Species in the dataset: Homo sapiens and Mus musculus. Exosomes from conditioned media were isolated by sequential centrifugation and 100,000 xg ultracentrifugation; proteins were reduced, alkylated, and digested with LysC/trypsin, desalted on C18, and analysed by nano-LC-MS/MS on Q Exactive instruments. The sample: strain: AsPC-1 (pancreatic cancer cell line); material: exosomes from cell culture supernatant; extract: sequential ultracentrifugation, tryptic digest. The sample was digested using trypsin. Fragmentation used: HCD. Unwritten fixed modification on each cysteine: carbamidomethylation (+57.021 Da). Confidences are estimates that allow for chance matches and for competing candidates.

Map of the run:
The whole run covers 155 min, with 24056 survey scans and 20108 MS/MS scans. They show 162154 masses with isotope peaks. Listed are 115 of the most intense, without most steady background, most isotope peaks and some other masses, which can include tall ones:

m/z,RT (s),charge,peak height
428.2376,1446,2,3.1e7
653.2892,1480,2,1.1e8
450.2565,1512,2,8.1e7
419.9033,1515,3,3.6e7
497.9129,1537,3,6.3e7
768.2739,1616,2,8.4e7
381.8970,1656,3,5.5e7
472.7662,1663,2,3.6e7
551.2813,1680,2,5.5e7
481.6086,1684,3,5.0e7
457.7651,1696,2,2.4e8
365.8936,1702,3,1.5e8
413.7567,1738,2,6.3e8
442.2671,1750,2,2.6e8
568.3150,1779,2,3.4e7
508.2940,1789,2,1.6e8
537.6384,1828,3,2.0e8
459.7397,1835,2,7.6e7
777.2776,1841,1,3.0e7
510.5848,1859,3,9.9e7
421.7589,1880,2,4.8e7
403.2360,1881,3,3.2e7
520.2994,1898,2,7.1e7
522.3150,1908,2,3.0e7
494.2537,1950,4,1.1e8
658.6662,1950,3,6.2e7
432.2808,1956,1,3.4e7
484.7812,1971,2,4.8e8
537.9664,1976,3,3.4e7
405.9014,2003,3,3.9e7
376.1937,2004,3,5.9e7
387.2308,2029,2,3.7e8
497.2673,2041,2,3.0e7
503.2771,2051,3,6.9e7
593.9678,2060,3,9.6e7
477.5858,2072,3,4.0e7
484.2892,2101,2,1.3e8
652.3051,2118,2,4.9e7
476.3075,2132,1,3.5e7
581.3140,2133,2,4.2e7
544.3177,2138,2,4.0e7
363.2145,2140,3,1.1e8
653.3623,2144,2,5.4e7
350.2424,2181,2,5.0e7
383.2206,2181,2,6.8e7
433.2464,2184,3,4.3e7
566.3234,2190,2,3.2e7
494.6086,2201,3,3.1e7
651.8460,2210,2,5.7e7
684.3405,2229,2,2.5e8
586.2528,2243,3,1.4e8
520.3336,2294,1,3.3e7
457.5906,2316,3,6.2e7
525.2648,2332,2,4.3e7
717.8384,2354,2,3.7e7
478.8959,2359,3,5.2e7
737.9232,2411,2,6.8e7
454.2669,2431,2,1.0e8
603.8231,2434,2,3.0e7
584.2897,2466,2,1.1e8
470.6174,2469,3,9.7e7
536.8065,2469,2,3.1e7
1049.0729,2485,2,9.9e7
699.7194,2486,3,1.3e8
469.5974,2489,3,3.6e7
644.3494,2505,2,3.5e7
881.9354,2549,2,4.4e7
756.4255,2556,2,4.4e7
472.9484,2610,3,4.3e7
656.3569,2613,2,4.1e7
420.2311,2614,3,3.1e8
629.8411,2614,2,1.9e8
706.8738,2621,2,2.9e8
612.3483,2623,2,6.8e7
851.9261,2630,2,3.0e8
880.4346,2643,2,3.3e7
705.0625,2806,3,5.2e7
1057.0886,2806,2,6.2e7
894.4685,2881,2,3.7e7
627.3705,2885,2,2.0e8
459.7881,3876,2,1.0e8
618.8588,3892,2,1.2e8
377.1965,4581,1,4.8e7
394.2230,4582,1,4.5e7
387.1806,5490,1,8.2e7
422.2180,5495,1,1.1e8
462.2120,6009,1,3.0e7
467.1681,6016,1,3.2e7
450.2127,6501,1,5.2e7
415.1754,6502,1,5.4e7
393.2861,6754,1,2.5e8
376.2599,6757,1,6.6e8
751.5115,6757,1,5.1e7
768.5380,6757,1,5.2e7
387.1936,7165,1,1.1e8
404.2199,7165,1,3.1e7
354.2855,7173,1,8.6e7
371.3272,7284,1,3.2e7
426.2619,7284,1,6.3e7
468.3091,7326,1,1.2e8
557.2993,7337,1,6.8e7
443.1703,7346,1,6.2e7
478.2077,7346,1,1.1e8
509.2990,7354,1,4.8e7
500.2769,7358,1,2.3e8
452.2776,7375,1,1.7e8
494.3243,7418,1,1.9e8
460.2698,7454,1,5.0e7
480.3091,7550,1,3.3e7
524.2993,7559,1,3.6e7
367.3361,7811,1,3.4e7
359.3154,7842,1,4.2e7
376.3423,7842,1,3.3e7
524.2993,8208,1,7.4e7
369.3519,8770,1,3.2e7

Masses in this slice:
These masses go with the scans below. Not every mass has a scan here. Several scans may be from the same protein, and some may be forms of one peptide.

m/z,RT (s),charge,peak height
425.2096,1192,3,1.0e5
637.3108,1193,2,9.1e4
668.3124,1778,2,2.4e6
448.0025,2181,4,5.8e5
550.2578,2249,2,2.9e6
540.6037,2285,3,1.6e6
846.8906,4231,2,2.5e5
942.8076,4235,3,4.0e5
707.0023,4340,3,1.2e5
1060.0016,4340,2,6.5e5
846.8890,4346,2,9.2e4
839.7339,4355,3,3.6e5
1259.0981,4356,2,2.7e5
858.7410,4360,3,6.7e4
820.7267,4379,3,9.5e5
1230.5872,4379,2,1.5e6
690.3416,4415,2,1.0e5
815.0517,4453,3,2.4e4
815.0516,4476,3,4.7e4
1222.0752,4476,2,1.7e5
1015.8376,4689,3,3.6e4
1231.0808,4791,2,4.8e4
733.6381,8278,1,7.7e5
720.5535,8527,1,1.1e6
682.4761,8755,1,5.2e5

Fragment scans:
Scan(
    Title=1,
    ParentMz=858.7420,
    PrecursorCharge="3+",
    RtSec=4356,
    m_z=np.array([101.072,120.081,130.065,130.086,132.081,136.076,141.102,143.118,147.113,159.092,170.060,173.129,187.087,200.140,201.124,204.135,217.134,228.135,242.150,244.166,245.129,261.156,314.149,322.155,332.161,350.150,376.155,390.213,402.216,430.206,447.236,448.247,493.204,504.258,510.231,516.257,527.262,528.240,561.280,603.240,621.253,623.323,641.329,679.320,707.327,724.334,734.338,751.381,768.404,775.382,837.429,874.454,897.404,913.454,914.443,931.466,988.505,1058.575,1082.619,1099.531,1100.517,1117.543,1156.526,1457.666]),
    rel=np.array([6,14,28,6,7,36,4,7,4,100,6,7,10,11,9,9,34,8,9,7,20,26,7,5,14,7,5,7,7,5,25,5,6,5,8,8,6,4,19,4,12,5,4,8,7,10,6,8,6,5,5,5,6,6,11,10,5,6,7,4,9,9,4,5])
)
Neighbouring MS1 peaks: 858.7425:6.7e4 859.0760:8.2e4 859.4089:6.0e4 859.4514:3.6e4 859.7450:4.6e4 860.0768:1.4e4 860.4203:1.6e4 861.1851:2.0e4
Ion assignments: 261.156 -> y2, 447.236 -> y3, 561.280 -> y4, 837.429 -> y6, 1457.666 -> y12, 228.135 -> b3, 527.262 -> b6, 768.404 -> b8, 931.466 -> b9, 1117.543 -> b10, 430.206 -> y3-17, 510.231 -> b6-17, 623.323 -> b7-17, 751.381 -> b8-17, 913.454 -> b9-18, 914.443 -> b9-17, 1099.531 -> b10-18, 1100.517 -> b10-17, 143.118 -> a2, 200.140 -> a3, 217.134 -> int PF-28, 242.150 -> int QL, 245.129 -> int PF, 314.149 -> int PFS-18, 322.155 -> int YW-28, 332.161 -> int PFS, 350.150 -> int YW, 621.253 -> int PFSSSD, 101.072 -> imm. Q, 120.081 -> imm. F, 136.076 -> imm. Y, 159.092 -> imm. W
Rank 1: LGGNGQLQYWPFSSSDLYNWKN (confidence 90%)
Protein: Gag-Pol polyprotein (Q1KYL9, Mus musculus)

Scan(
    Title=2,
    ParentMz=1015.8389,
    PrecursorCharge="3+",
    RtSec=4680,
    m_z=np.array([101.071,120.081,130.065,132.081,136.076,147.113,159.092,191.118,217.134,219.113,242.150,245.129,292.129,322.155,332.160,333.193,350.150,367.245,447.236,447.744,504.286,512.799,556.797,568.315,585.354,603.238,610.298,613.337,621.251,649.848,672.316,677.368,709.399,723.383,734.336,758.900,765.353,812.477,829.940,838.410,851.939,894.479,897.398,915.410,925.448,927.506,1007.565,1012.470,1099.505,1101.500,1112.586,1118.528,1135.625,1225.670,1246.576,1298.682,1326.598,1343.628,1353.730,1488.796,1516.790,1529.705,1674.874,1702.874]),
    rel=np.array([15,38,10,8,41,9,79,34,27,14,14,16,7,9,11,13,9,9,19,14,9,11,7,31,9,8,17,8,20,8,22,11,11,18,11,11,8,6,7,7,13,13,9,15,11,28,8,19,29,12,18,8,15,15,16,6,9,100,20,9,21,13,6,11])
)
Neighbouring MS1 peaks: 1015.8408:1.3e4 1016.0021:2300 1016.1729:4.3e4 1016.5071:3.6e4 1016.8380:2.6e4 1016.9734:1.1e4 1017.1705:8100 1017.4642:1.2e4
Ion assignments: 147.113 -> y1, 333.193 -> y2, 447.236 -> y3, 610.298 -> y4, 723.383 -> y5, 838.410 -> y6, 925.448 -> y7, 1012.470 -> y8, 1099.505 -> y9, 1246.576 -> y10, 1343.628 -> y11, 672.316 -> y11^2, 1529.705 -> y12, 765.353 -> y12^2, 219.113 -> b2, 585.354 -> b5, 812.477 -> b8, 927.506 -> b9, 1112.586 -> b11, 556.797 -> b11^2, 1225.670 -> b12, 613.337 -> b12^2, 1353.730 -> b13, 677.368 -> b13^2, 1516.790 -> b14, 758.900 -> b14^2, 1702.874 -> b15, 851.939 -> b15^2, 1326.598 -> y11-17, 191.118 -> a2, 1488.796 -> a14, 1674.874 -> a15, 217.134 -> int FP-28, 242.150 -> int QL, 245.129 -> int FP, 292.129 -> int QY, 322.155 -> int YW-28, 332.160 -> int PFS, 350.150 -> int YW, 367.245 -> int PLR, 621.251 -> int PFSSSD, 101.071 -> imm. Q, 120.081 -> imm. F, 136.076 -> imm. Y, 159.092 -> imm. W
Rank 1: AFPLRLGGN[Deamidated]GQLQYWPFSSSDLYNWK (confidence 98%)
Protein: Gag-Pol polyprotein (Q1KYL9, Mus musculus)

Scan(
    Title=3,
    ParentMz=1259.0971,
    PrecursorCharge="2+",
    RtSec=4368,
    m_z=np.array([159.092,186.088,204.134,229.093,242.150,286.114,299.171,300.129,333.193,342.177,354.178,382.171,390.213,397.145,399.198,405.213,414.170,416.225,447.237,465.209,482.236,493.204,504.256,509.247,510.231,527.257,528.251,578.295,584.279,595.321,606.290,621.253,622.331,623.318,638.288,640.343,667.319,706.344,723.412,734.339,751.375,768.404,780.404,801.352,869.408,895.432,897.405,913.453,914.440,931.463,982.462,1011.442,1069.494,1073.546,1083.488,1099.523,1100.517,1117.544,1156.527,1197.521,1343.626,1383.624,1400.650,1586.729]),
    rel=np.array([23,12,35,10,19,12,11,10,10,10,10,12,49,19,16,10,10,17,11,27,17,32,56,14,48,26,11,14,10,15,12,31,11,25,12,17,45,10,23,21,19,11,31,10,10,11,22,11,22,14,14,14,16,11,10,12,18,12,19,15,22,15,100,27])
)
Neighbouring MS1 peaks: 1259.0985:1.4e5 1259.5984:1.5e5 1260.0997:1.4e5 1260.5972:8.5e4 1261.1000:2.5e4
Ion assignments: -
Rank 1: no peptide assigned

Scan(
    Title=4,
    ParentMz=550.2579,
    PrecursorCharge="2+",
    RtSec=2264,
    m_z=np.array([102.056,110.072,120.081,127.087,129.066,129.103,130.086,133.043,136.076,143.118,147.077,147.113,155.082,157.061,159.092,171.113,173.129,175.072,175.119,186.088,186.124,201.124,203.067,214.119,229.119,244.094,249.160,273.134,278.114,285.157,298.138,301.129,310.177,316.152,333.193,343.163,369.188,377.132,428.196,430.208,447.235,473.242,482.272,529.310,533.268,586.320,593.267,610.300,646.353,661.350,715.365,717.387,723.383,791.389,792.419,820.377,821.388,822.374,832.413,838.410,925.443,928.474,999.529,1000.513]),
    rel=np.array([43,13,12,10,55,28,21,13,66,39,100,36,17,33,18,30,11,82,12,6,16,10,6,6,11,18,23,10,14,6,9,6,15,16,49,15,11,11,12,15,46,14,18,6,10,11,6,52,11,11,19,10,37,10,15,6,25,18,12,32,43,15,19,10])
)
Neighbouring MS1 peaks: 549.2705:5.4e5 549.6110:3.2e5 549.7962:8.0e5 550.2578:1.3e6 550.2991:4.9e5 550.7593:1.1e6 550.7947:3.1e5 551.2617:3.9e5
Relative to scan 2, this peptide measures about 1945.99 Da lighter. Recurring here: scan 2's y1, y2, y3, y4, y5, y6 and y7.
Ion assignments: 147.113 -> y1, 333.193 -> y2, 447.235 -> y3, 610.300 -> y4, 723.383 -> y5, 838.410 -> y6, 925.443 -> y7, 175.072 -> b2, 377.132 -> b4, 129.103 -> y1-18, 130.086 -> y1-17, 430.208 -> y3-17, 593.267 -> y4-17, 821.388 -> y6-17, 157.061 -> b2-18, 244.094 -> b3-18, 147.077 -> a2, 201.124 -> int DL-28, 203.067 -> int SD, 229.119 -> int DL, 273.134 -> int NW-28, 278.114 -> int YN, 298.138 -> int SDL-18, 301.129 -> int NW, 316.152 -> int SDL, 136.076 -> imm. Y, 159.092 -> imm. W
Rank 1: SSSDLYNWK (confidence 99%)
Protein: Gag-Pol polyprotein (Q1KYL9, Mus musculus)

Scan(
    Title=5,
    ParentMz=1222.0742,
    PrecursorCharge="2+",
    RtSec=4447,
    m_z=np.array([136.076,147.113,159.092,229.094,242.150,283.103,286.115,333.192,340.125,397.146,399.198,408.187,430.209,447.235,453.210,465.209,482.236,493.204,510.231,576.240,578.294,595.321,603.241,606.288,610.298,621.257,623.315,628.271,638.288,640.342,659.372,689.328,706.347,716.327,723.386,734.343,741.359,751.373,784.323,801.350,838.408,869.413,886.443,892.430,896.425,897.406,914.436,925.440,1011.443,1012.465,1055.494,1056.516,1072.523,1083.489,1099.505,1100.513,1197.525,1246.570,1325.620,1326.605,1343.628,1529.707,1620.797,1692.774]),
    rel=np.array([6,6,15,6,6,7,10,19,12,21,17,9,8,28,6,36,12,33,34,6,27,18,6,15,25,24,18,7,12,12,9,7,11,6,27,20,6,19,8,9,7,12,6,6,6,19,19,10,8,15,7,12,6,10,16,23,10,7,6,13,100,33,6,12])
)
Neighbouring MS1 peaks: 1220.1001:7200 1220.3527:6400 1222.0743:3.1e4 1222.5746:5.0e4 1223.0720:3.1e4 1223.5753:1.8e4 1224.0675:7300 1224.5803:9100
Against scan 4, the neutral mass is about 1343.63 Da heavier. Recurring here: that scan's y1, y2, y3, y4, y5, y6 and y7.
Ion assignments: 147.113 -> y1, 333.192 -> y2, 447.235 -> y3, 610.298 -> y4, 723.386 -> y5, 838.408 -> y6, 925.440 -> y7, 1012.465 -> y8, 1099.505 -> y9, 1246.570 -> y10, 1343.628 -> y11, 1529.707 -> y12, 1692.774 -> y13, 399.198 -> b5, 510.231 -> b6, 623.315 -> b7, 751.373 -> b8, 914.436 -> b9, 1100.513 -> b10, 430.209 -> y3-17, 1325.620 -> y11-18, 493.204 -> b6-17, 606.288 -> b7-17, 734.343 -> b8-17, 896.425 -> b9-18, 897.406 -> b9-17, 1083.489 -> b10-17, 482.236 -> a6, 595.321 -> a7, 886.443 -> a9, 1072.523 -> a10, 229.094 -> int GGN, 242.150 -> int LQ, 283.103 -> int NGQ[Ammonia-loss], 286.115 -> int GGNG, 340.125 -> int GNGQ[Ammonia-loss], 136.076 -> imm. Y, 159.092 -> imm. W
Rank 1: LGGNGQ[Ammonia-loss]LQYWPFSSSDLYNWK (confidence 65%) / LGGN[Ammonia-loss]GQLQYWPFSSSDLYNWK (confidence 10%) / something else (confidence 25%)
These differ only in where the modification sits.
Protein: Gag-Pol polyprotein (Q1KYL9, Mus musculus), if the peptide is right

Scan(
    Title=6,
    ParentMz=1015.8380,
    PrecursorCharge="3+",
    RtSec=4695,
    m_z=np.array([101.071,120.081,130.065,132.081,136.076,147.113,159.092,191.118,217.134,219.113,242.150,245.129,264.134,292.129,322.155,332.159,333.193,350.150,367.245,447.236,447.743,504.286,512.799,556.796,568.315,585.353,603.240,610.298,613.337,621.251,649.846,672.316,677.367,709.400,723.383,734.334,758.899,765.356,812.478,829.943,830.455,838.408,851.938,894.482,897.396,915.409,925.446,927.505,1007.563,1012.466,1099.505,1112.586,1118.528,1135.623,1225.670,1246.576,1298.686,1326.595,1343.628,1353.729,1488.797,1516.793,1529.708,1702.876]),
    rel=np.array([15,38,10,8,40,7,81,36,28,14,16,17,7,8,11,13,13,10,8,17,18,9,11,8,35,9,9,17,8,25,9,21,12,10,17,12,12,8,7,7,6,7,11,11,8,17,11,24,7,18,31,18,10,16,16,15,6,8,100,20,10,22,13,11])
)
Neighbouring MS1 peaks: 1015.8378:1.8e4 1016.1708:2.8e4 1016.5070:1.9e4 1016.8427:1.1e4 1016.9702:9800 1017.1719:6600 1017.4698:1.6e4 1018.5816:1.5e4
Same precursor as scan 2 and at about the same time. Shared peaks include scan 2's y7, y8, y9, y10, y11, y11^2, y12 and y12^2.
Ion assignments: 147.113 -> y1, 333.193 -> y2, 447.236 -> y3, 610.298 -> y4, 723.383 -> y5, 838.408 -> y6, 925.446 -> y7, 1012.466 -> y8, 1099.505 -> y9, 1246.576 -> y10, 1343.628 -> y11, 672.316 -> y11^2, 1529.708 -> y12, 765.356 -> y12^2, 219.113 -> b2, 585.353 -> b5, 812.478 -> b8, 927.505 -> b9, 1112.586 -> b11, 556.796 -> b11^2, 1225.670 -> b12, 613.337 -> b12^2, 1353.729 -> b13, 677.367 -> b13^2, 1516.793 -> b14, 758.899 -> b14^2, 1702.876 -> b15, 851.938 -> b15^2, 1326.595 -> y11-17, 191.118 -> a2, 1488.797 -> a14, 217.134 -> int FP-28, 242.150 -> int QL, 245.129 -> int FP, 264.134 -> int QY-28, 292.129 -> int QY, 322.155 -> int YW-28, 332.159 -> int PFS, 350.150 -> int YW, 367.245 -> int PLR, 621.251 -> int PFSSSD, 101.071 -> imm. Q, 120.081 -> imm. F, 136.076 -> imm. Y, 159.092 -> imm. W
Rank 1: AFPLRLGGN[Deamidated]GQLQYWPFSSSDLYNWK (confidence 98%)
Protein: Gag-Pol polyprotein (Q1KYL9, Mus musculus)

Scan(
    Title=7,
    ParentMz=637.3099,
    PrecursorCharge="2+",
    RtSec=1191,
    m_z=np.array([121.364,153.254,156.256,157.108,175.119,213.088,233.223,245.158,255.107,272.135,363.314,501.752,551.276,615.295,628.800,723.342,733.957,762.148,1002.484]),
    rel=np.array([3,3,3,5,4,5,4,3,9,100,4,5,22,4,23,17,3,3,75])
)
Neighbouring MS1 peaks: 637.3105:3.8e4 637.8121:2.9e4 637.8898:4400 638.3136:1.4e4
Ion assignments: 175.119 -> y1, 551.276 -> y5, 1002.484 -> y10, 272.135 -> b2, 723.342 -> b7, 157.108 -> y1-18, 255.107 -> b2-17, 628.800 -> precursor-17^2, 213.088 -> int DP
Rank 1: RDPPAADSTTSR (confidence 90%)
Protein: Gag-Pol polyprotein (Q1KYL9, Mus musculus)

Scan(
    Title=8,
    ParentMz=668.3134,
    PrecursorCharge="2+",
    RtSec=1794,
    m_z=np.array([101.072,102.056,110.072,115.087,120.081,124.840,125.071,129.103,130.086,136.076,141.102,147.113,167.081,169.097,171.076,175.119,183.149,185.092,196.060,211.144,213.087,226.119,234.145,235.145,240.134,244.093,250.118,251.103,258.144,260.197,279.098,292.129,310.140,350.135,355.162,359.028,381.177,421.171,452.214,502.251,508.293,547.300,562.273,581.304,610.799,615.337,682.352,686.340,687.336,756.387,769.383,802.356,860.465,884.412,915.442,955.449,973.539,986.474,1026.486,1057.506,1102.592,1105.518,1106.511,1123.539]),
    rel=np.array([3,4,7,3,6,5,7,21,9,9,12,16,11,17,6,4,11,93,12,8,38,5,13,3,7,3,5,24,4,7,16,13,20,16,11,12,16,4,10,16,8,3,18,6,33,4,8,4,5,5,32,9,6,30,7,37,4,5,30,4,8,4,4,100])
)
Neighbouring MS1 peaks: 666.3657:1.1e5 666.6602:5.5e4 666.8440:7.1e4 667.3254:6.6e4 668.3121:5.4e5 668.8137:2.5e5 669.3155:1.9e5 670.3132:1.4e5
Ion assignments: 581.304 -> y5, 682.352 -> y6, 769.383 -> y7, 884.412 -> y8, 955.449 -> y9, 1026.486 -> y10, 1123.539 -> y11, 562.273 -> y11^2, 610.799 -> y12^2, 213.087 -> b2, 310.140 -> b3, 381.177 -> b4, 452.214 -> b5, 1105.518 -> y11-18, 1106.511 -> y11-17, 292.129 -> b3-18, 185.092 -> a2, 141.102 -> int PA-28, 169.097 -> int PA, 240.134 -> int PAA, 355.162 -> int PAAD, 120.081 -> imm. F
Rank 1: DPPAADSTTSRAF (confidence 99%)
Protein: Gag-Pol polyprotein (Q1KYL9, Mus musculus)

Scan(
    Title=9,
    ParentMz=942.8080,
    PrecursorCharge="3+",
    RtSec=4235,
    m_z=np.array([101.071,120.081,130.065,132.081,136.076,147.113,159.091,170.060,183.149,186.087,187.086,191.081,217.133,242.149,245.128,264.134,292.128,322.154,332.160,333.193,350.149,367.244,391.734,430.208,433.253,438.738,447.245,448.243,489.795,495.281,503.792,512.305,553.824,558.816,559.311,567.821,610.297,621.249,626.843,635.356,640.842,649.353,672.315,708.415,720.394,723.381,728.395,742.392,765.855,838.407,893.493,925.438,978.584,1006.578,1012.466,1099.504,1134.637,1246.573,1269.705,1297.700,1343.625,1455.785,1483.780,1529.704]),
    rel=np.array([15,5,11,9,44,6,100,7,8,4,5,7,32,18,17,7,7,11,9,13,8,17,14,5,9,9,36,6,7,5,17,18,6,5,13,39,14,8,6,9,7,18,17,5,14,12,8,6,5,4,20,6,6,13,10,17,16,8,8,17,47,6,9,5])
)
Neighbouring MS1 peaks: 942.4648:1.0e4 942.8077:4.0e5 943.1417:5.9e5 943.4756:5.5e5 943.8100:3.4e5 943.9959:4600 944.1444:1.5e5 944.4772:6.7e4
Relative to scan 4, the neutral mass is about 1726.90 Da heavier. Shared peaks include scan 4's y1, y2, y4, y5, y6 and y7.
Ion assignments: 147.113 -> y1, 333.193 -> y2, 610.297 -> y4, 723.381 -> y5, 838.407 -> y6, 925.438 -> y7, 1012.466 -> y8, 1099.504 -> y9, 1246.573 -> y10, 1343.625 -> y11, 672.315 -> y11^2, 1529.704 -> y12, 367.244 -> b3, 708.415 -> b7, 893.493 -> b9, 1006.578 -> b10, 503.792 -> b10^2, 1134.637 -> b11, 567.821 -> b11^2, 1297.700 -> b12, 649.353 -> b12^2, 1483.780 -> b13, 742.392 -> b13^2, 430.208 -> y3-17, 438.738 -> b9-17^2, 495.281 -> b10-17^2, 558.816 -> b11-18^2, 559.311 -> b11-17^2, 640.842 -> b12-17^2, 183.149 -> a2, 978.584 -> a10, 1269.705 -> a12, 1455.785 -> a13, 186.087 -> int GQ, 217.133 -> int PF-28, 242.149 -> int QL, 245.128 -> int PF, 264.134 -> int QY-28, 292.128 -> int QY, 322.154 -> int YW-28, 332.160 -> int PFS, 350.149 -> int YW, 621.249 -> int PFSSSD, 101.071 -> imm. Q, 120.081 -> imm. F, 136.076 -> imm. Y, 159.091 -> imm. W
Rank 1: PLRLGGNGQLQYWPFSSSDLYNWK (confidence 99%)
Protein: Gag-Pol polyprotein (Q1KYL9, Mus musculus)

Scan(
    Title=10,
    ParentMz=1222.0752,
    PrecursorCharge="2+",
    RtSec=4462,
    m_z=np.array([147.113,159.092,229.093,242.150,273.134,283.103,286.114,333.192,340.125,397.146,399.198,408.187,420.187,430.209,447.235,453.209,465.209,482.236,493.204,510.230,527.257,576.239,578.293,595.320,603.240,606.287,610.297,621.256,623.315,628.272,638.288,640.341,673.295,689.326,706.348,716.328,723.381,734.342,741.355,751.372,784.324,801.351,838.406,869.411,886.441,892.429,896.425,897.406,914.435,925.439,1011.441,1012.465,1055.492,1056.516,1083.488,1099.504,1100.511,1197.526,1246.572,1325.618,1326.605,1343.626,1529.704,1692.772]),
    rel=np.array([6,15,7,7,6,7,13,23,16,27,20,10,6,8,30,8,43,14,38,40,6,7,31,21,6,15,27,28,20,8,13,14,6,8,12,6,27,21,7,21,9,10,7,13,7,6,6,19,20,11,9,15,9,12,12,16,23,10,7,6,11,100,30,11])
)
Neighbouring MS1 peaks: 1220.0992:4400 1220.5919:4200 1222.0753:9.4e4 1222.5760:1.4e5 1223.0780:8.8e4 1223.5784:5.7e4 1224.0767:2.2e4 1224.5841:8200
Ion assignments: -
Rank 1: no confident match

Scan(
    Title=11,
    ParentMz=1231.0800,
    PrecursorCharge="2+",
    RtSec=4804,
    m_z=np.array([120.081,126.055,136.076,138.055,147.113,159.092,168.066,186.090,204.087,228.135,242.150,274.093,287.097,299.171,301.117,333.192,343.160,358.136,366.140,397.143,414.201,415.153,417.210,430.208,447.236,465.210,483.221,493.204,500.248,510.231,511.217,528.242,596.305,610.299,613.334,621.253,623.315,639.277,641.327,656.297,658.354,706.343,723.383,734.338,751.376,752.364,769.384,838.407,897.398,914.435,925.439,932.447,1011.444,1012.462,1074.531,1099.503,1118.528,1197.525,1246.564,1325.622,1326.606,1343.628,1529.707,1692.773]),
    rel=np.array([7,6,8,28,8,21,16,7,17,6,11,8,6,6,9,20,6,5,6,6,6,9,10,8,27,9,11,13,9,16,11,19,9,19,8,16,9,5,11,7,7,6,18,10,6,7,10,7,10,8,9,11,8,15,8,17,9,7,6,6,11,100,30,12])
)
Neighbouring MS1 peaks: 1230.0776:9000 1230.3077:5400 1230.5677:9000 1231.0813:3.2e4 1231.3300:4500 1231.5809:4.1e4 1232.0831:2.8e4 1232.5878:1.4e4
Against scan 6, this peptide measures about 584.35 Da lighter. Recurring here: that scan's y4, y5, y6, y7, y9, y10, y11 and y12. Shifted by that mass: that scan's b8 to 228.135 (b3 here), b9 to 343.160 (b4 here), b11 to 528.242 (b6 here), b12 to 641.327 (b7 here), b13 to 769.384 (b8 here).
Ion assignments: 147.113 -> y1, 333.192 -> y2, 447.236 -> y3, 610.299 -> y4, 723.383 -> y5, 838.407 -> y6, 925.439 -> y7, 1099.503 -> y9, 1246.564 -> y10, 1343.628 -> y11, 1529.707 -> y12, 1692.773 -> y13, 228.135 -> b3, 343.160 -> b4, 528.242 -> b6, 641.327 -> b7, 769.384 -> b8, 932.447 -> b9, 1118.528 -> b10, 430.208 -> y3-17, 1325.622 -> y11-18, 1326.606 -> y11-17, 510.231 -> b6-18, 511.217 -> b6-17, 623.315 -> b7-18, 751.376 -> b8-18, 752.364 -> b8-17, 914.435 -> b9-18, 500.248 -> a6, 613.334 -> a7, 242.150 -> int QL, 287.097 -> int GGN[Deamidated]G, 299.171 -> int GQL, 301.117 -> int N[Deamidated]GQ, 358.136 -> int GN[Deamidated]GQ, 414.201 -> int N[Deamidated]GQL, 621.253 -> int PFSSSD, 120.081 -> imm. F, 136.076 -> imm. Y, 159.092 -> imm. W
Rank 1: LGGN[Deamidated]GQLQYWPFSSSDLYNWK (confidence 98%)
Protein: Gag-Pol polyprotein (Q1KYL9, Mus musculus)

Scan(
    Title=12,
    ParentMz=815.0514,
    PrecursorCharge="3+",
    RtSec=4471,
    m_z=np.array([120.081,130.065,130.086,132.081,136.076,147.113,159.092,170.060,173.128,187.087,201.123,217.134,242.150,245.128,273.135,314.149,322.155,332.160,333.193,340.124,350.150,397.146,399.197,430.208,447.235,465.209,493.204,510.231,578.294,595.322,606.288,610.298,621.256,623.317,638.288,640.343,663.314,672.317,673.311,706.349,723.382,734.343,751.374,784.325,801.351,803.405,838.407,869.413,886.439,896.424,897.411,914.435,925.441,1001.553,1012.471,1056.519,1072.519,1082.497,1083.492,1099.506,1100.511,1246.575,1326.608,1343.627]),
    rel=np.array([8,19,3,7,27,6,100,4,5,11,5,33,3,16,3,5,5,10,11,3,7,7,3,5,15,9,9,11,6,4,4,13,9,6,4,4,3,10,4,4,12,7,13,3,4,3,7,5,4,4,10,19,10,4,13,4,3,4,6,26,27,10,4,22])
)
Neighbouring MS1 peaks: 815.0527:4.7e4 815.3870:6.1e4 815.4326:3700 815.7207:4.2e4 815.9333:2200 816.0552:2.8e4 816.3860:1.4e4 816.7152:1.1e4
Compared with scan 11, this peptide measures about 18.01 Da lighter. Shared peaks include that scan's y3, y4, y5, y6, y7, y9, y10 and y11. Moved by the same mass: that scan's b6 to 510.231, b7 to 623.317, b8 to 751.374, b9 to 914.435, b10 to 1100.511.
Ion assignments: 147.113 -> y1, 333.193 -> y2, 447.235 -> y3, 610.298 -> y4, 723.382 -> y5, 838.407 -> y6, 925.441 -> y7, 1012.471 -> y8, 1099.506 -> y9, 1246.575 -> y10, 1343.627 -> y11, 672.317 -> y11^2, 399.197 -> b5, 510.231 -> b6, 623.317 -> b7, 751.374 -> b8, 914.435 -> b9, 1100.511 -> b10, 130.086 -> y1-17, 430.208 -> y3-17, 706.349 -> y5-17, 663.314 -> y11-18^2, 493.204 -> b6-17, 606.288 -> b7-17, 734.343 -> b8-17, 896.424 -> b9-18, 897.411 -> b9-17, 1082.497 -> b10-18, 1083.492 -> b10-17, 595.322 -> a7, 886.439 -> a9, 1072.519 -> a10, 217.134 -> int PF-28, 242.150 -> int LQ, 245.128 -> int PF, 314.149 -> int PFS-18, 322.155 -> int YW-28, 332.160 -> int PFS, 340.124 -> int GNGQ[Ammonia-loss], 350.150 -> int YW, 120.081 -> imm. F, 136.076 -> imm. Y, 159.092 -> imm. W
Rank 1: LGGNGQ[Ammonia-loss]LQYWPFSSSDLYNWK (confidence 60%) / LGGN[Ammonia-loss]GQLQYWPFSSSDLYNWK (confidence 15%) / something else (confidence 25%)
These differ only in where the modification sits.
Protein: Gag-Pol polyprotein (Q1KYL9, Mus musculus), if the peptide is right

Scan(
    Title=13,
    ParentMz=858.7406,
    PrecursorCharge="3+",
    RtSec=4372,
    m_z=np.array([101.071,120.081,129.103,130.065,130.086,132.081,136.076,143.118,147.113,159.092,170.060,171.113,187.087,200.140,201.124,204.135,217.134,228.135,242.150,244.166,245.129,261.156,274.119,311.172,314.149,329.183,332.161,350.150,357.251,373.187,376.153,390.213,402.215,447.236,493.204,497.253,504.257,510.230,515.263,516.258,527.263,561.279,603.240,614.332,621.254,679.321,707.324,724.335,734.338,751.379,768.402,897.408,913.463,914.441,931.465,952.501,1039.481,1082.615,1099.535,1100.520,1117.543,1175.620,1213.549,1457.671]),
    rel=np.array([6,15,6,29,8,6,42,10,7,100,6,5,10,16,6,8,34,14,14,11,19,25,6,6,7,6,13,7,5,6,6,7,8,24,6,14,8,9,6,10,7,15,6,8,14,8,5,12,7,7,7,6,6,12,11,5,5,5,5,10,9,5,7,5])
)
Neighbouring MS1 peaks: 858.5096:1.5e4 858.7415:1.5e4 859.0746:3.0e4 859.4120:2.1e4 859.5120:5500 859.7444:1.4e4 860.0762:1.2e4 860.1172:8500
Same precursor as scan 1 and at about the same time. Recurring here: that scan's b6, b8, b9, b10, y2, y3, y4 and y12.
Ion assignments: 261.156 -> y2, 447.236 -> y3, 561.279 -> y4, 724.335 -> y5, 1039.481 -> y8, 1213.549 -> y10, 1457.671 -> y12, 171.113 -> b2, 228.135 -> b3, 527.263 -> b6, 768.402 -> b8, 931.465 -> b9, 1117.543 -> b10, 510.230 -> b6-17, 751.379 -> b8-17, 914.441 -> b9-17, 1099.535 -> b10-18, 1100.520 -> b10-17, 143.118 -> a2, 200.140 -> a3, 217.134 -> int PF-28, 242.150 -> int QL, 245.129 -> int PF, 314.149 -> int PFS-18, 332.161 -> int PFS, 350.150 -> int YW, 621.254 -> int PFSSSD, 101.071 -> imm. Q, 120.081 -> imm. F, 136.076 -> imm. Y, 159.092 -> imm. W
Rank 1: LGGNGQLQYWPFSSSDLYNWKN (confidence 99%)
Protein: Gag-Pol polyprotein (Q1KYL9, Mus musculus)

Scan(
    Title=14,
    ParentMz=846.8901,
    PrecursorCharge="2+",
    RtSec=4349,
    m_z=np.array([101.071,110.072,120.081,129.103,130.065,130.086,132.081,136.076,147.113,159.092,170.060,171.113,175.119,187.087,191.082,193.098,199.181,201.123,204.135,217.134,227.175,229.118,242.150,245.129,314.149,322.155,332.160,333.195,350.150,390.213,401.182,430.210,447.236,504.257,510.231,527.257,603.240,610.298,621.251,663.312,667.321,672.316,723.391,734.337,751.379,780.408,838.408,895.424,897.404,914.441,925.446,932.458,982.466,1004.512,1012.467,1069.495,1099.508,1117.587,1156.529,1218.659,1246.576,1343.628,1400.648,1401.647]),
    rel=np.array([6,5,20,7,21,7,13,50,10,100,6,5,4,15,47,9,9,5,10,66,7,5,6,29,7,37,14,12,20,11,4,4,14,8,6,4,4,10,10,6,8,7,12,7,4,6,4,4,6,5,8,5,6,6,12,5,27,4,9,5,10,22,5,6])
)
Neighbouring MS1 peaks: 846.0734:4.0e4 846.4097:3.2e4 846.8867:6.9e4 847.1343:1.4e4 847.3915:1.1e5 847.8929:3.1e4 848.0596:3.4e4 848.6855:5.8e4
Against scan 4, the neutral mass is about 593.26 Da heavier. Shared peaks include scan 4's y1, y2, y3, y4, y5, y6 and y7.
Ion assignments: 147.113 -> y1, 333.195 -> y2, 447.236 -> y3, 610.298 -> y4, 723.391 -> y5, 838.408 -> y6, 925.446 -> y7, 1012.467 -> y8, 1099.508 -> y9, 1246.576 -> y10, 1343.628 -> y11, 672.316 -> y11^2, 350.150 -> b2, 129.103 -> y1-18, 130.086 -> y1-17, 430.210 -> y3-17, 663.312 -> y11-18^2, 322.155 -> a2, 201.123 -> int DL-28, 217.134 -> int PF-28, 229.118 -> int DL, 245.129 -> int PF, 314.149 -> int PFS-18, 332.160 -> int PFS, 621.251 -> int PFSSSD, 120.081 -> imm. F, 136.076 -> imm. Y, 159.092 -> imm. W
Rank 1: YWPFSSSDLYNWK (confidence 98%)
Protein: Gag-Pol polyprotein (Q1KYL9, Mus musculus)

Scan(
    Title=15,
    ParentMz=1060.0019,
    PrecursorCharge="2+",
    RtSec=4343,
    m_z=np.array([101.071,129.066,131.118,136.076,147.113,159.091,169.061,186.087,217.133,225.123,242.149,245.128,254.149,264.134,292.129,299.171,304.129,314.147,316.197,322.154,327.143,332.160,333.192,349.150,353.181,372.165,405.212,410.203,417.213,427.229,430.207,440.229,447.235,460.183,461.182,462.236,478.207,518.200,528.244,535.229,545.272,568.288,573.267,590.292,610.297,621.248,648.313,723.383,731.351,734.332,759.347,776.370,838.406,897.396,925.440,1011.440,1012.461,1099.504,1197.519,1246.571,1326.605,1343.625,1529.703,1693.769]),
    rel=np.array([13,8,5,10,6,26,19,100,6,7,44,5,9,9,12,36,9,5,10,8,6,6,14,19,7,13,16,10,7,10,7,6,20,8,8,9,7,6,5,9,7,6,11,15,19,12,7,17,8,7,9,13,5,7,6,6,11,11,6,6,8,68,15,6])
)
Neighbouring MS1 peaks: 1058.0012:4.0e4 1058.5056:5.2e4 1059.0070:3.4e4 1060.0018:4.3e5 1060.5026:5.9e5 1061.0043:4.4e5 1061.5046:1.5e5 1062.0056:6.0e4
Against scan 14, the neutral mass is about 426.22 Da heavier. Shared peaks include that scan's y3, y4, y5, y6, y7, y9, y10 and y11. Moved by the same mass: scan 14's b2 to 776.370 (b6 here).
Ion assignments: 147.113 -> y1, 333.192 -> y2, 447.235 -> y3, 610.297 -> y4, 723.383 -> y5, 838.406 -> y6, 925.440 -> y7, 1099.504 -> y9, 1246.571 -> y10, 1343.625 -> y11, 1529.703 -> y12, 186.087 -> b2, 299.171 -> b3, 427.229 -> b4, 590.292 -> b5, 776.370 -> b6, 430.207 -> y3-17, 1326.605 -> y11-17, 169.061 -> b2-17, 410.203 -> b4-17, 573.267 -> b5-17, 759.347 -> b6-17, 217.133 -> int PF-28, 242.149 -> int QL, 245.128 -> int PF, 264.134 -> int QY-28, 292.129 -> int QY, 314.147 -> int PFS-18, 332.160 -> int PFS, 405.212 -> int LQY, 478.207 -> int QYW, 621.248 -> int PFSSSD, 101.071 -> imm. Q, 136.076 -> imm. Y, 159.091 -> imm. W
Rank 1: GQLQYWPFSSSDLYNWK (confidence 99%)
Protein: Gag-Pol polyprotein (Q1KYL9, Mus musculus)

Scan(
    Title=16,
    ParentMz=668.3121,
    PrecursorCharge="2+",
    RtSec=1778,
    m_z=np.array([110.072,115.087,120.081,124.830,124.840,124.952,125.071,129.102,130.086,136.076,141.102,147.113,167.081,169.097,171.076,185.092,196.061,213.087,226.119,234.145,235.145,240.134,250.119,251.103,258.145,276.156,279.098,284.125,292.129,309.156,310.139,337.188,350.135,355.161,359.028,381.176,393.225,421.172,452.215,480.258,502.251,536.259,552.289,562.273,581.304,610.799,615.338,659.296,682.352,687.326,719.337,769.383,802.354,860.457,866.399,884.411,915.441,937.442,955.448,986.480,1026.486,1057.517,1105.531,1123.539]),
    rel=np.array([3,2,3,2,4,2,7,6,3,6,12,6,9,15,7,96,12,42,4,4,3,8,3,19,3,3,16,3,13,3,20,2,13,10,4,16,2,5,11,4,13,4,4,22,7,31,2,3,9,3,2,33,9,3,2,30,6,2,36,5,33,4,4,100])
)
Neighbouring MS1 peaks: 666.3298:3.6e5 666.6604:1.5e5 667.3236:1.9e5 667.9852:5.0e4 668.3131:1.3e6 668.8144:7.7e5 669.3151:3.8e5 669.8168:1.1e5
The same precursor as scan 8 and at about the same time. Shared peaks include that scan's y6, y7, y8, y9, y10, y11, y11^2 and y12^2.
Ion assignments: 393.225 -> y3, 480.258 -> y4, 581.304 -> y5, 682.352 -> y6, 769.383 -> y7, 884.411 -> y8, 955.448 -> y9, 1026.486 -> y10, 1123.539 -> y11, 562.273 -> y11^2, 610.799 -> y12^2, 213.087 -> b2, 310.139 -> b3, 381.176 -> b4, 452.215 -> b5, 866.399 -> y8-18, 937.442 -> y9-18, 1105.531 -> y11-18, 292.129 -> b3-18, 185.092 -> a2, 141.102 -> int PA-28, 169.097 -> int PA, 240.134 -> int PAA, 337.188 -> int PPAA, 355.161 -> int PAAD, 120.081 -> imm. F
Rank 1: DPPAADSTTSRAF (confidence 99%)
Protein: Gag-Pol polyprotein (Q1KYL9, Mus musculus)

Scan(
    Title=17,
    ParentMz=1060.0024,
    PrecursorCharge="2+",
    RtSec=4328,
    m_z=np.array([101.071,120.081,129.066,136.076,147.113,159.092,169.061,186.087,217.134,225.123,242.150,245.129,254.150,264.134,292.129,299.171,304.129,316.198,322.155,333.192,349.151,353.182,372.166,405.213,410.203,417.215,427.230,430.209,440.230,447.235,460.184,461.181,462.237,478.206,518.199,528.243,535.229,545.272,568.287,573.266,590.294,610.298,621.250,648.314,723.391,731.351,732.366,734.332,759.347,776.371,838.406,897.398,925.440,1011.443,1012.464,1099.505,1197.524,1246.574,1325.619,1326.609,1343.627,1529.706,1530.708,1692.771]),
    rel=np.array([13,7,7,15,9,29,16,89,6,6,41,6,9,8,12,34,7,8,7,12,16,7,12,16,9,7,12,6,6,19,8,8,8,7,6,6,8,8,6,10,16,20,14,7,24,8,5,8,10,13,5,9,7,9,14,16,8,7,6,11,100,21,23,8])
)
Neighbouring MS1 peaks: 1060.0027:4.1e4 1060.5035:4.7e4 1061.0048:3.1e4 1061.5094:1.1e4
Same precursor as scan 15 and at about the same time. Recurring here: that scan's y3, y4, y6, y7, y9, y10, y11 and y12.
Ion assignments: 147.113 -> y1, 333.192 -> y2, 447.235 -> y3, 610.298 -> y4, 838.406 -> y6, 925.440 -> y7, 1099.505 -> y9, 1246.574 -> y10, 1343.627 -> y11, 1529.706 -> y12, 1692.771 -> y13, 186.087 -> b2, 299.171 -> b3, 427.230 -> b4, 590.294 -> b5, 776.371 -> b6, 430.209 -> y3-17, 1325.619 -> y11-18, 1326.609 -> y11-17, 169.061 -> b2-17, 410.203 -> b4-17, 573.266 -> b5-17, 759.347 -> b6-17, 217.134 -> int PF-28, 242.150 -> int QL, 245.129 -> int PF, 264.134 -> int QY-28, 292.129 -> int QY, 405.213 -> int LQY, 478.206 -> int QYW, 621.250 -> int PFSSSD, 101.071 -> imm. Q, 120.081 -> imm. F, 136.076 -> imm. Y, 159.092 -> imm. W, 1530.708 -> y12 13C
Rank 1: GQLQYWPFSSSDLYNWK (confidence 99%)
Protein: Gag-Pol polyprotein (Q1KYL9, Mus musculus)

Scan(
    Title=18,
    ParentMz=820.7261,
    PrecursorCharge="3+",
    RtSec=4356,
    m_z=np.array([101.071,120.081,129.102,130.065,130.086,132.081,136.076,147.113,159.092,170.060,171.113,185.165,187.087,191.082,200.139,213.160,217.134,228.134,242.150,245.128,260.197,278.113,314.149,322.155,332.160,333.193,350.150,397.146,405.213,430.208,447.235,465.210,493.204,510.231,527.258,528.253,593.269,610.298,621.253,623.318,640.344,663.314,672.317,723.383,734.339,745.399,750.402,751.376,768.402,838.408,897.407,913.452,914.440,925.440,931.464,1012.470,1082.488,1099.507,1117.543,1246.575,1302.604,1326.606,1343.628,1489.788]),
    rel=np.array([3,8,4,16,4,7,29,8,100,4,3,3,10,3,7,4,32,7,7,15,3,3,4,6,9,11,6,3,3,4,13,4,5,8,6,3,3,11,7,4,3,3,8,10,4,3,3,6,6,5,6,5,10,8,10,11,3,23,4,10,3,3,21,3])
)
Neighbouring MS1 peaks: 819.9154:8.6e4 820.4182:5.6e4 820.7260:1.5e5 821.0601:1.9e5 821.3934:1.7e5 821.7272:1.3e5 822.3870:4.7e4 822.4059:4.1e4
Relative to scan 11, this peptide measures about 0.99 Da lighter. The peaks in common include that scan's y3, y4, y5, y6, y7, y9, y10 and y11. Shifted by that mass: scan 11's b6 to 527.258, b7 to 640.344, b8 to 768.402, b9 to 931.464, b10 to 1117.543.
Ion assignments: 147.113 -> y1, 333.193 -> y2, 447.235 -> y3, 610.298 -> y4, 723.383 -> y5, 838.408 -> y6, 925.440 -> y7, 1012.470 -> y8, 1099.507 -> y9, 1246.575 -> y10, 1343.628 -> y11, 672.317 -> y11^2, 171.113 -> b2, 228.134 -> b3, 527.258 -> b6, 640.344 -> b7, 768.402 -> b8, 931.464 -> b9, 1117.543 -> b10, 129.102 -> y1-18, 130.086 -> y1-17, 430.208 -> y3-17, 593.269 -> y4-17, 1082.488 -> y9-17, 1326.606 -> y11-17, 663.314 -> y11-18^2, 510.231 -> b6-17, 623.318 -> b7-17, 751.376 -> b8-17, 913.452 -> b9-18, 914.440 -> b9-17, 200.139 -> a3, 217.134 -> int PF-28, 242.150 -> int QL, 245.128 -> int PF, 278.113 -> int YN, 314.149 -> int PFS-18, 322.155 -> int YW-28, 332.160 -> int PFS, 350.150 -> int YW, 405.213 -> int LQY, 621.253 -> int PFSSSD, 101.071 -> imm. Q, 120.081 -> imm. F, 136.076 -> imm. Y, 159.092 -> imm. W
Rank 1: LGGNGQLQYWPFSSSDLYNWK (confidence 99%)
Protein: Gag-Pol polyprotein (Q1KYL9, Mus musculus)

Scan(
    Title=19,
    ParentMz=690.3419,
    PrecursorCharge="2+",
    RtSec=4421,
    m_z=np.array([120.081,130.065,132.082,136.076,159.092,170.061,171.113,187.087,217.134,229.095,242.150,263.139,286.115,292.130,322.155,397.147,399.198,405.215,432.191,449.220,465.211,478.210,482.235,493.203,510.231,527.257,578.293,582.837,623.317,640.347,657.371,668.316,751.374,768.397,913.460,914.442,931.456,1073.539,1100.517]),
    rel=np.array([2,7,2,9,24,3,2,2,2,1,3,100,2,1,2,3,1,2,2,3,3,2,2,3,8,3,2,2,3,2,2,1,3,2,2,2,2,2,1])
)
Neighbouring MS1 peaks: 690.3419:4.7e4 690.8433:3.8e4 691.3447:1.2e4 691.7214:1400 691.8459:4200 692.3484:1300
Relative to scan 18, the neutral mass is about 1080.49 Da lighter. The peaks in common include scan 18's b2, b6, b7, b8 and b9. Shifted by that mass: scan 18's y11 to 263.139 (y2 here).
Ion assignments: 263.139 -> y2, 449.220 -> y3, 171.113 -> b2, 399.198 -> b5, 527.257 -> b6, 640.347 -> b7, 768.397 -> b8, 931.456 -> b9, 510.231 -> b6-17, 623.317 -> b7-17, 751.374 -> b8-17, 913.460 -> b9-18, 914.442 -> b9-17, 1100.517 -> b10-17, 229.095 -> int GGN, 242.150 -> int QL, 286.115 -> int GGNG, 292.130 -> int QY, 405.215 -> int LQY, 478.210 -> int QYW, 120.081 -> imm. F, 136.076 -> imm. Y, 159.092 -> imm. W
Rank 1: LGGNGQLQYWPF (confidence 99%)
Protein: Gag-Pol polyprotein (Q1KYL9, Mus musculus)

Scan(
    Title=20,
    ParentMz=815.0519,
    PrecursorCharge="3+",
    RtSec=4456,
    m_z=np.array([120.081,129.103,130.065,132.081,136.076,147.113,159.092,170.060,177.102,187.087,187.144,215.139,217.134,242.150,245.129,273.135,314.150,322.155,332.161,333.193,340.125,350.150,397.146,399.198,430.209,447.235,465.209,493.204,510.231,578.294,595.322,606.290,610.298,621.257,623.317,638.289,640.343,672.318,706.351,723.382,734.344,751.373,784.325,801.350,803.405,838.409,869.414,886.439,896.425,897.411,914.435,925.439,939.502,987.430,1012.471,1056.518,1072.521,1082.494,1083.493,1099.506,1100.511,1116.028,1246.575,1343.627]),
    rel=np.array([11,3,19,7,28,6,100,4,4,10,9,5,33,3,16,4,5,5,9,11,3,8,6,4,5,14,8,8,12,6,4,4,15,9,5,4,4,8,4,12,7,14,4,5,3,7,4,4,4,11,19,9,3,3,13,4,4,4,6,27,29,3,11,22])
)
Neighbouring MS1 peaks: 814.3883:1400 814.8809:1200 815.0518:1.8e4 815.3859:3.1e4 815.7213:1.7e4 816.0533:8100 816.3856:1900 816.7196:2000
Compared with scan 18, the neutral mass is about 17.02 Da lighter. The peaks in common include scan 18's y5, y6, y7, y8, y9, y10, y11 and y11^2. Shifted by that mass: scan 18's b6 to 510.231, b7 to 623.317, b8 to 751.373, b9 to 914.435, b10 to 1100.511.
Ion assignments: 147.113 -> y1, 333.193 -> y2, 447.235 -> y3, 610.298 -> y4, 723.382 -> y5, 838.409 -> y6, 925.439 -> y7, 1012.471 -> y8, 1099.506 -> y9, 1246.575 -> y10, 1343.627 -> y11, 672.318 -> y11^2, 399.198 -> b5, 510.231 -> b6, 623.317 -> b7, 751.373 -> b8, 914.435 -> b9, 1100.511 -> b10, 129.103 -> y1-18, 430.209 -> y3-17, 706.351 -> y5-17, 493.204 -> b6-17, 606.290 -> b7-17, 734.344 -> b8-17, 896.425 -> b9-18, 897.411 -> b9-17, 1083.493 -> b10-17, 595.322 -> a7, 886.439 -> a9, 1072.521 -> a10, 217.134 -> int PF-28, 242.150 -> int LQ, 245.129 -> int PF, 314.150 -> int PFS-18, 322.155 -> int YW-28, 332.161 -> int PFS, 340.125 -> int GNGQ[Ammonia-loss], 350.150 -> int YW, 120.081 -> imm. F, 136.076 -> imm. Y, 159.092 -> imm. W
Rank 1: LGGNGQ[Ammonia-loss]LQYWPFSSSDLYNWK (confidence 65%) / LGGN[Ammonia-loss]GQLQYWPFSSSDLYNWK (confidence 10%) / something else (confidence 25%)
These differ only in where the modification sits.
Protein: Gag-Pol polyprotein (Q1KYL9, Mus musculus), if the peptide is right

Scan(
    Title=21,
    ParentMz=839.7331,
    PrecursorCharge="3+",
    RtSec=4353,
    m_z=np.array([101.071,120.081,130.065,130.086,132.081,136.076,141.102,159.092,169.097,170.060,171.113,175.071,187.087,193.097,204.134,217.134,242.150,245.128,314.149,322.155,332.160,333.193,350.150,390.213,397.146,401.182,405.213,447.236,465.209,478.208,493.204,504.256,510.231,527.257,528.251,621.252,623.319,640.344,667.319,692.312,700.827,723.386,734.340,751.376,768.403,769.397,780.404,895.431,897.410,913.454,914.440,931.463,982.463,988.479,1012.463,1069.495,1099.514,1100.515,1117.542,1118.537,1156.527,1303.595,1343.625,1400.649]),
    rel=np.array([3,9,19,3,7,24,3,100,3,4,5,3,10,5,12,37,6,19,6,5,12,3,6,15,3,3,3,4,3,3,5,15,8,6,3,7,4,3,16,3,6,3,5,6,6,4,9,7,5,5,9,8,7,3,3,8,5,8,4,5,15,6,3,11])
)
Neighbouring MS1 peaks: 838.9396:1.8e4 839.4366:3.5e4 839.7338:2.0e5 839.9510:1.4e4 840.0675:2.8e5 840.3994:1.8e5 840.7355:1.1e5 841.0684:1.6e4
Ion assignments: -
Rank 1: no peptide assigned

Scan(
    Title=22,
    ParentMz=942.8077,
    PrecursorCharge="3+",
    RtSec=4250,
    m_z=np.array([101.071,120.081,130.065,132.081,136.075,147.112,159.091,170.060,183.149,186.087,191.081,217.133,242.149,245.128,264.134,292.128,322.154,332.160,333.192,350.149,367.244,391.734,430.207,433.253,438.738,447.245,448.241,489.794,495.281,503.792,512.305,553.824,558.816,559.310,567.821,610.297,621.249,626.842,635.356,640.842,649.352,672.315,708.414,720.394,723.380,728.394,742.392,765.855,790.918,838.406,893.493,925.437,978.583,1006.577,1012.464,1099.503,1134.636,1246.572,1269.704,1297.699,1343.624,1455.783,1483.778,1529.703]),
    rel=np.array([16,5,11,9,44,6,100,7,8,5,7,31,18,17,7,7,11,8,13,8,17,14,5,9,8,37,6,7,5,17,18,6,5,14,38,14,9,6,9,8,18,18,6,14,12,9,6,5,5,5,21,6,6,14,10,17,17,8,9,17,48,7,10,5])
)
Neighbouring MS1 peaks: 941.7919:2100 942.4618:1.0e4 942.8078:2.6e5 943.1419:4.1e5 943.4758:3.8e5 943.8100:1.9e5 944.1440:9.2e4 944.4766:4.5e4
The same precursor as scan 9 and at about the same time. Recurring here: scan 9's y6, y7, y8, y9, y10, y11, y11^2 and y12.
Ion assignments: 147.112 -> y1, 333.192 -> y2, 610.297 -> y4, 723.380 -> y5, 838.406 -> y6, 925.437 -> y7, 1012.464 -> y8, 1099.503 -> y9, 1246.572 -> y10, 1343.624 -> y11, 672.315 -> y11^2, 1529.703 -> y12, 367.244 -> b3, 708.414 -> b7, 893.493 -> b9, 447.245 -> b9^2, 1006.577 -> b10, 503.792 -> b10^2, 1134.636 -> b11, 567.821 -> b11^2, 1297.699 -> b12, 649.352 -> b12^2, 1483.778 -> b13, 742.392 -> b13^2, 790.918 -> b14^2, 430.207 -> y3-17, 438.738 -> b9-17^2, 495.281 -> b10-17^2, 558.816 -> b11-18^2, 559.310 -> b11-17^2, 640.842 -> b12-17^2, 183.149 -> a2, 978.583 -> a10, 1269.704 -> a12, 1455.783 -> a13, 186.087 -> int GQ, 217.133 -> int PF-28, 242.149 -> int QL, 245.128 -> int PF, 264.134 -> int QY-28, 292.128 -> int QY, 322.154 -> int YW-28, 332.160 -> int PFS, 350.149 -> int YW, 621.249 -> int PFSSSD, 101.071 -> imm. Q, 120.081 -> imm. F, 136.075 -> imm. Y, 159.091 -> imm. W
Rank 1: PLRLGGNGQLQYWPFSSSDLYNWK (confidence 99%)
Protein: Gag-Pol polyprotein (Q1KYL9, Mus musculus)

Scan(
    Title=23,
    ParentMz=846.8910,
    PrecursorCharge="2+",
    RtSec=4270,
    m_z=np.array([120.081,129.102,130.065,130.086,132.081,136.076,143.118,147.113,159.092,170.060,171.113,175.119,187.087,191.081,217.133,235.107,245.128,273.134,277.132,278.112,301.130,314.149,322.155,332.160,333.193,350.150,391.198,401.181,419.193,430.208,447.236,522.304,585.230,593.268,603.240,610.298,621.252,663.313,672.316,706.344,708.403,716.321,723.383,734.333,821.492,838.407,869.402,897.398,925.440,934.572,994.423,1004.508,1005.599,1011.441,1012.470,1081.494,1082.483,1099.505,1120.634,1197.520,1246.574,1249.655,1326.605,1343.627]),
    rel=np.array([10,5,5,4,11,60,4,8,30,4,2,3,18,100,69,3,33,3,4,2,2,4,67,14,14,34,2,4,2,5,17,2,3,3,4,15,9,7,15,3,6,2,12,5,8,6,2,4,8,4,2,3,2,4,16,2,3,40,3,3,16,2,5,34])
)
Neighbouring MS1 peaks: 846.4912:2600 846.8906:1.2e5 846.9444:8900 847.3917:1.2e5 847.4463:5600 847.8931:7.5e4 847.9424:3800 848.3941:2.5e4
Same precursor as scan 14. The peaks in common include that scan's y5, y6, y7, y8, y9, y10, y11 and y11^2.
Ion assignments: 147.113 -> y1, 333.193 -> y2, 447.236 -> y3, 610.298 -> y4, 723.383 -> y5, 838.407 -> y6, 925.440 -> y7, 1012.470 -> y8, 1099.505 -> y9, 1246.574 -> y10, 1343.627 -> y11, 672.316 -> y11^2, 350.150 -> b2, 129.102 -> y1-18, 130.086 -> y1-17, 430.208 -> y3-17, 593.268 -> y4-17, 1081.494 -> y9-18, 1082.483 -> y9-17, 1326.605 -> y11-17, 663.313 -> y11-18^2, 322.155 -> a2, 217.133 -> int PF-28, 235.107 -> int FS, 245.128 -> int PF, 273.134 -> int NW-28, 278.112 -> int YN, 301.130 -> int NW, 314.149 -> int PFS-18, 332.160 -> int PFS, 391.198 -> int LYN, 419.193 -> int PFSS, 621.252 -> int PFSSSD, 120.081 -> imm. F, 136.076 -> imm. Y, 159.092 -> imm. W
Rank 1: YWPFSSSDLYNWK (confidence 99%)
Protein: Gag-Pol polyprotein (Q1KYL9, Mus musculus)

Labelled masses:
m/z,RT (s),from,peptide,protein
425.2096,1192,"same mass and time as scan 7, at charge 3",RDPPAADSTTSR,Gag-Pol polyprotein (Q1KYL9)
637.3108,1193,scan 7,RDPPAADSTTSR,Gag-Pol polyprotein (Q1KYL9)
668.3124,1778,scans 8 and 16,DPPAADSTTSRAF,Gag-Pol polyprotein (Q1KYL9)
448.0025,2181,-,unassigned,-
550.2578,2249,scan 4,SSSDLYNWK,Gag-Pol polyprotein (Q1KYL9)
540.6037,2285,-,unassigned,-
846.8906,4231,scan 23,YWPFSSSDLYNWK,Gag-Pol polyprotein (Q1KYL9)
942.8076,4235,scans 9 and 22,PLRLGGNGQLQYWPFSSSDLYNWK,Gag-Pol polyprotein (Q1KYL9)
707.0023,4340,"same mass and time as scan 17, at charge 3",GQLQYWPFSSSDLYNWK,Gag-Pol polyprotein (Q1KYL9)
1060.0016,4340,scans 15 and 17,GQLQYWPFSSSDLYNWK,Gag-Pol polyprotein (Q1KYL9)
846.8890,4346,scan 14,YWPFSSSDLYNWK,Gag-Pol polyprotein (Q1KYL9)
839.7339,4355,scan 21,unassigned,-
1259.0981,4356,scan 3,unassigned,-
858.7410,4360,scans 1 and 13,LGGNGQLQYWPFSSSDLYNWKN,Gag-Pol polyprotein (Q1KYL9)
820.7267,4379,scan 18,LGGNGQLQYWPFSSSDLYNWK,Gag-Pol polyprotein (Q1KYL9)
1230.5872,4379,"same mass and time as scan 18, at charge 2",LGGNGQLQYWPFSSSDLYNWK,Gag-Pol polyprotein (Q1KYL9)
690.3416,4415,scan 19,LGGNGQLQYWPF,Gag-Pol polyprotein (Q1KYL9)
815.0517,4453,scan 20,LGGNGQ[Ammonia-loss]LQYWPFSSSDLYNWK (uncertain),"Gag-Pol polyprotein (Q1KYL9), if the peptide is right"
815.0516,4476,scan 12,LGGNGQ[Ammonia-loss]LQYWPFSSSDLYNWK (uncertain),"Gag-Pol polyprotein (Q1KYL9), if the peptide is right"
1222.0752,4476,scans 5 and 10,LGGNGQ[Ammonia-loss]LQYWPFSSSDLYNWK (uncertain),"Gag-Pol polyprotein (Q1KYL9), if the peptide is right"
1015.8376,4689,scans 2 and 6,AFPLRLGGN[Deamidated]GQLQYWPFSSSDLYNWK,Gag-Pol polyprotein (Q1KYL9)
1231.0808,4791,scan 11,LGGN[Deamidated]GQLQYWPFSSSDLYNWK,Gag-Pol polyprotein (Q1KYL9)
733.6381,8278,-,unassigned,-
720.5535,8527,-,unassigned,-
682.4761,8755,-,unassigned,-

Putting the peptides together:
- Scans 1, 2, 4, 6, 7, 8, 9, 11, 13, 14, 15, 16, 17, 18, 19, 22 and 23: 10 peptides of Gag-Pol polyprotein (Q1KYL9, Mus musculus). These scans cover residues 201-239 of its 1734 residues. Scans 5, 12 and 20 may belong here too.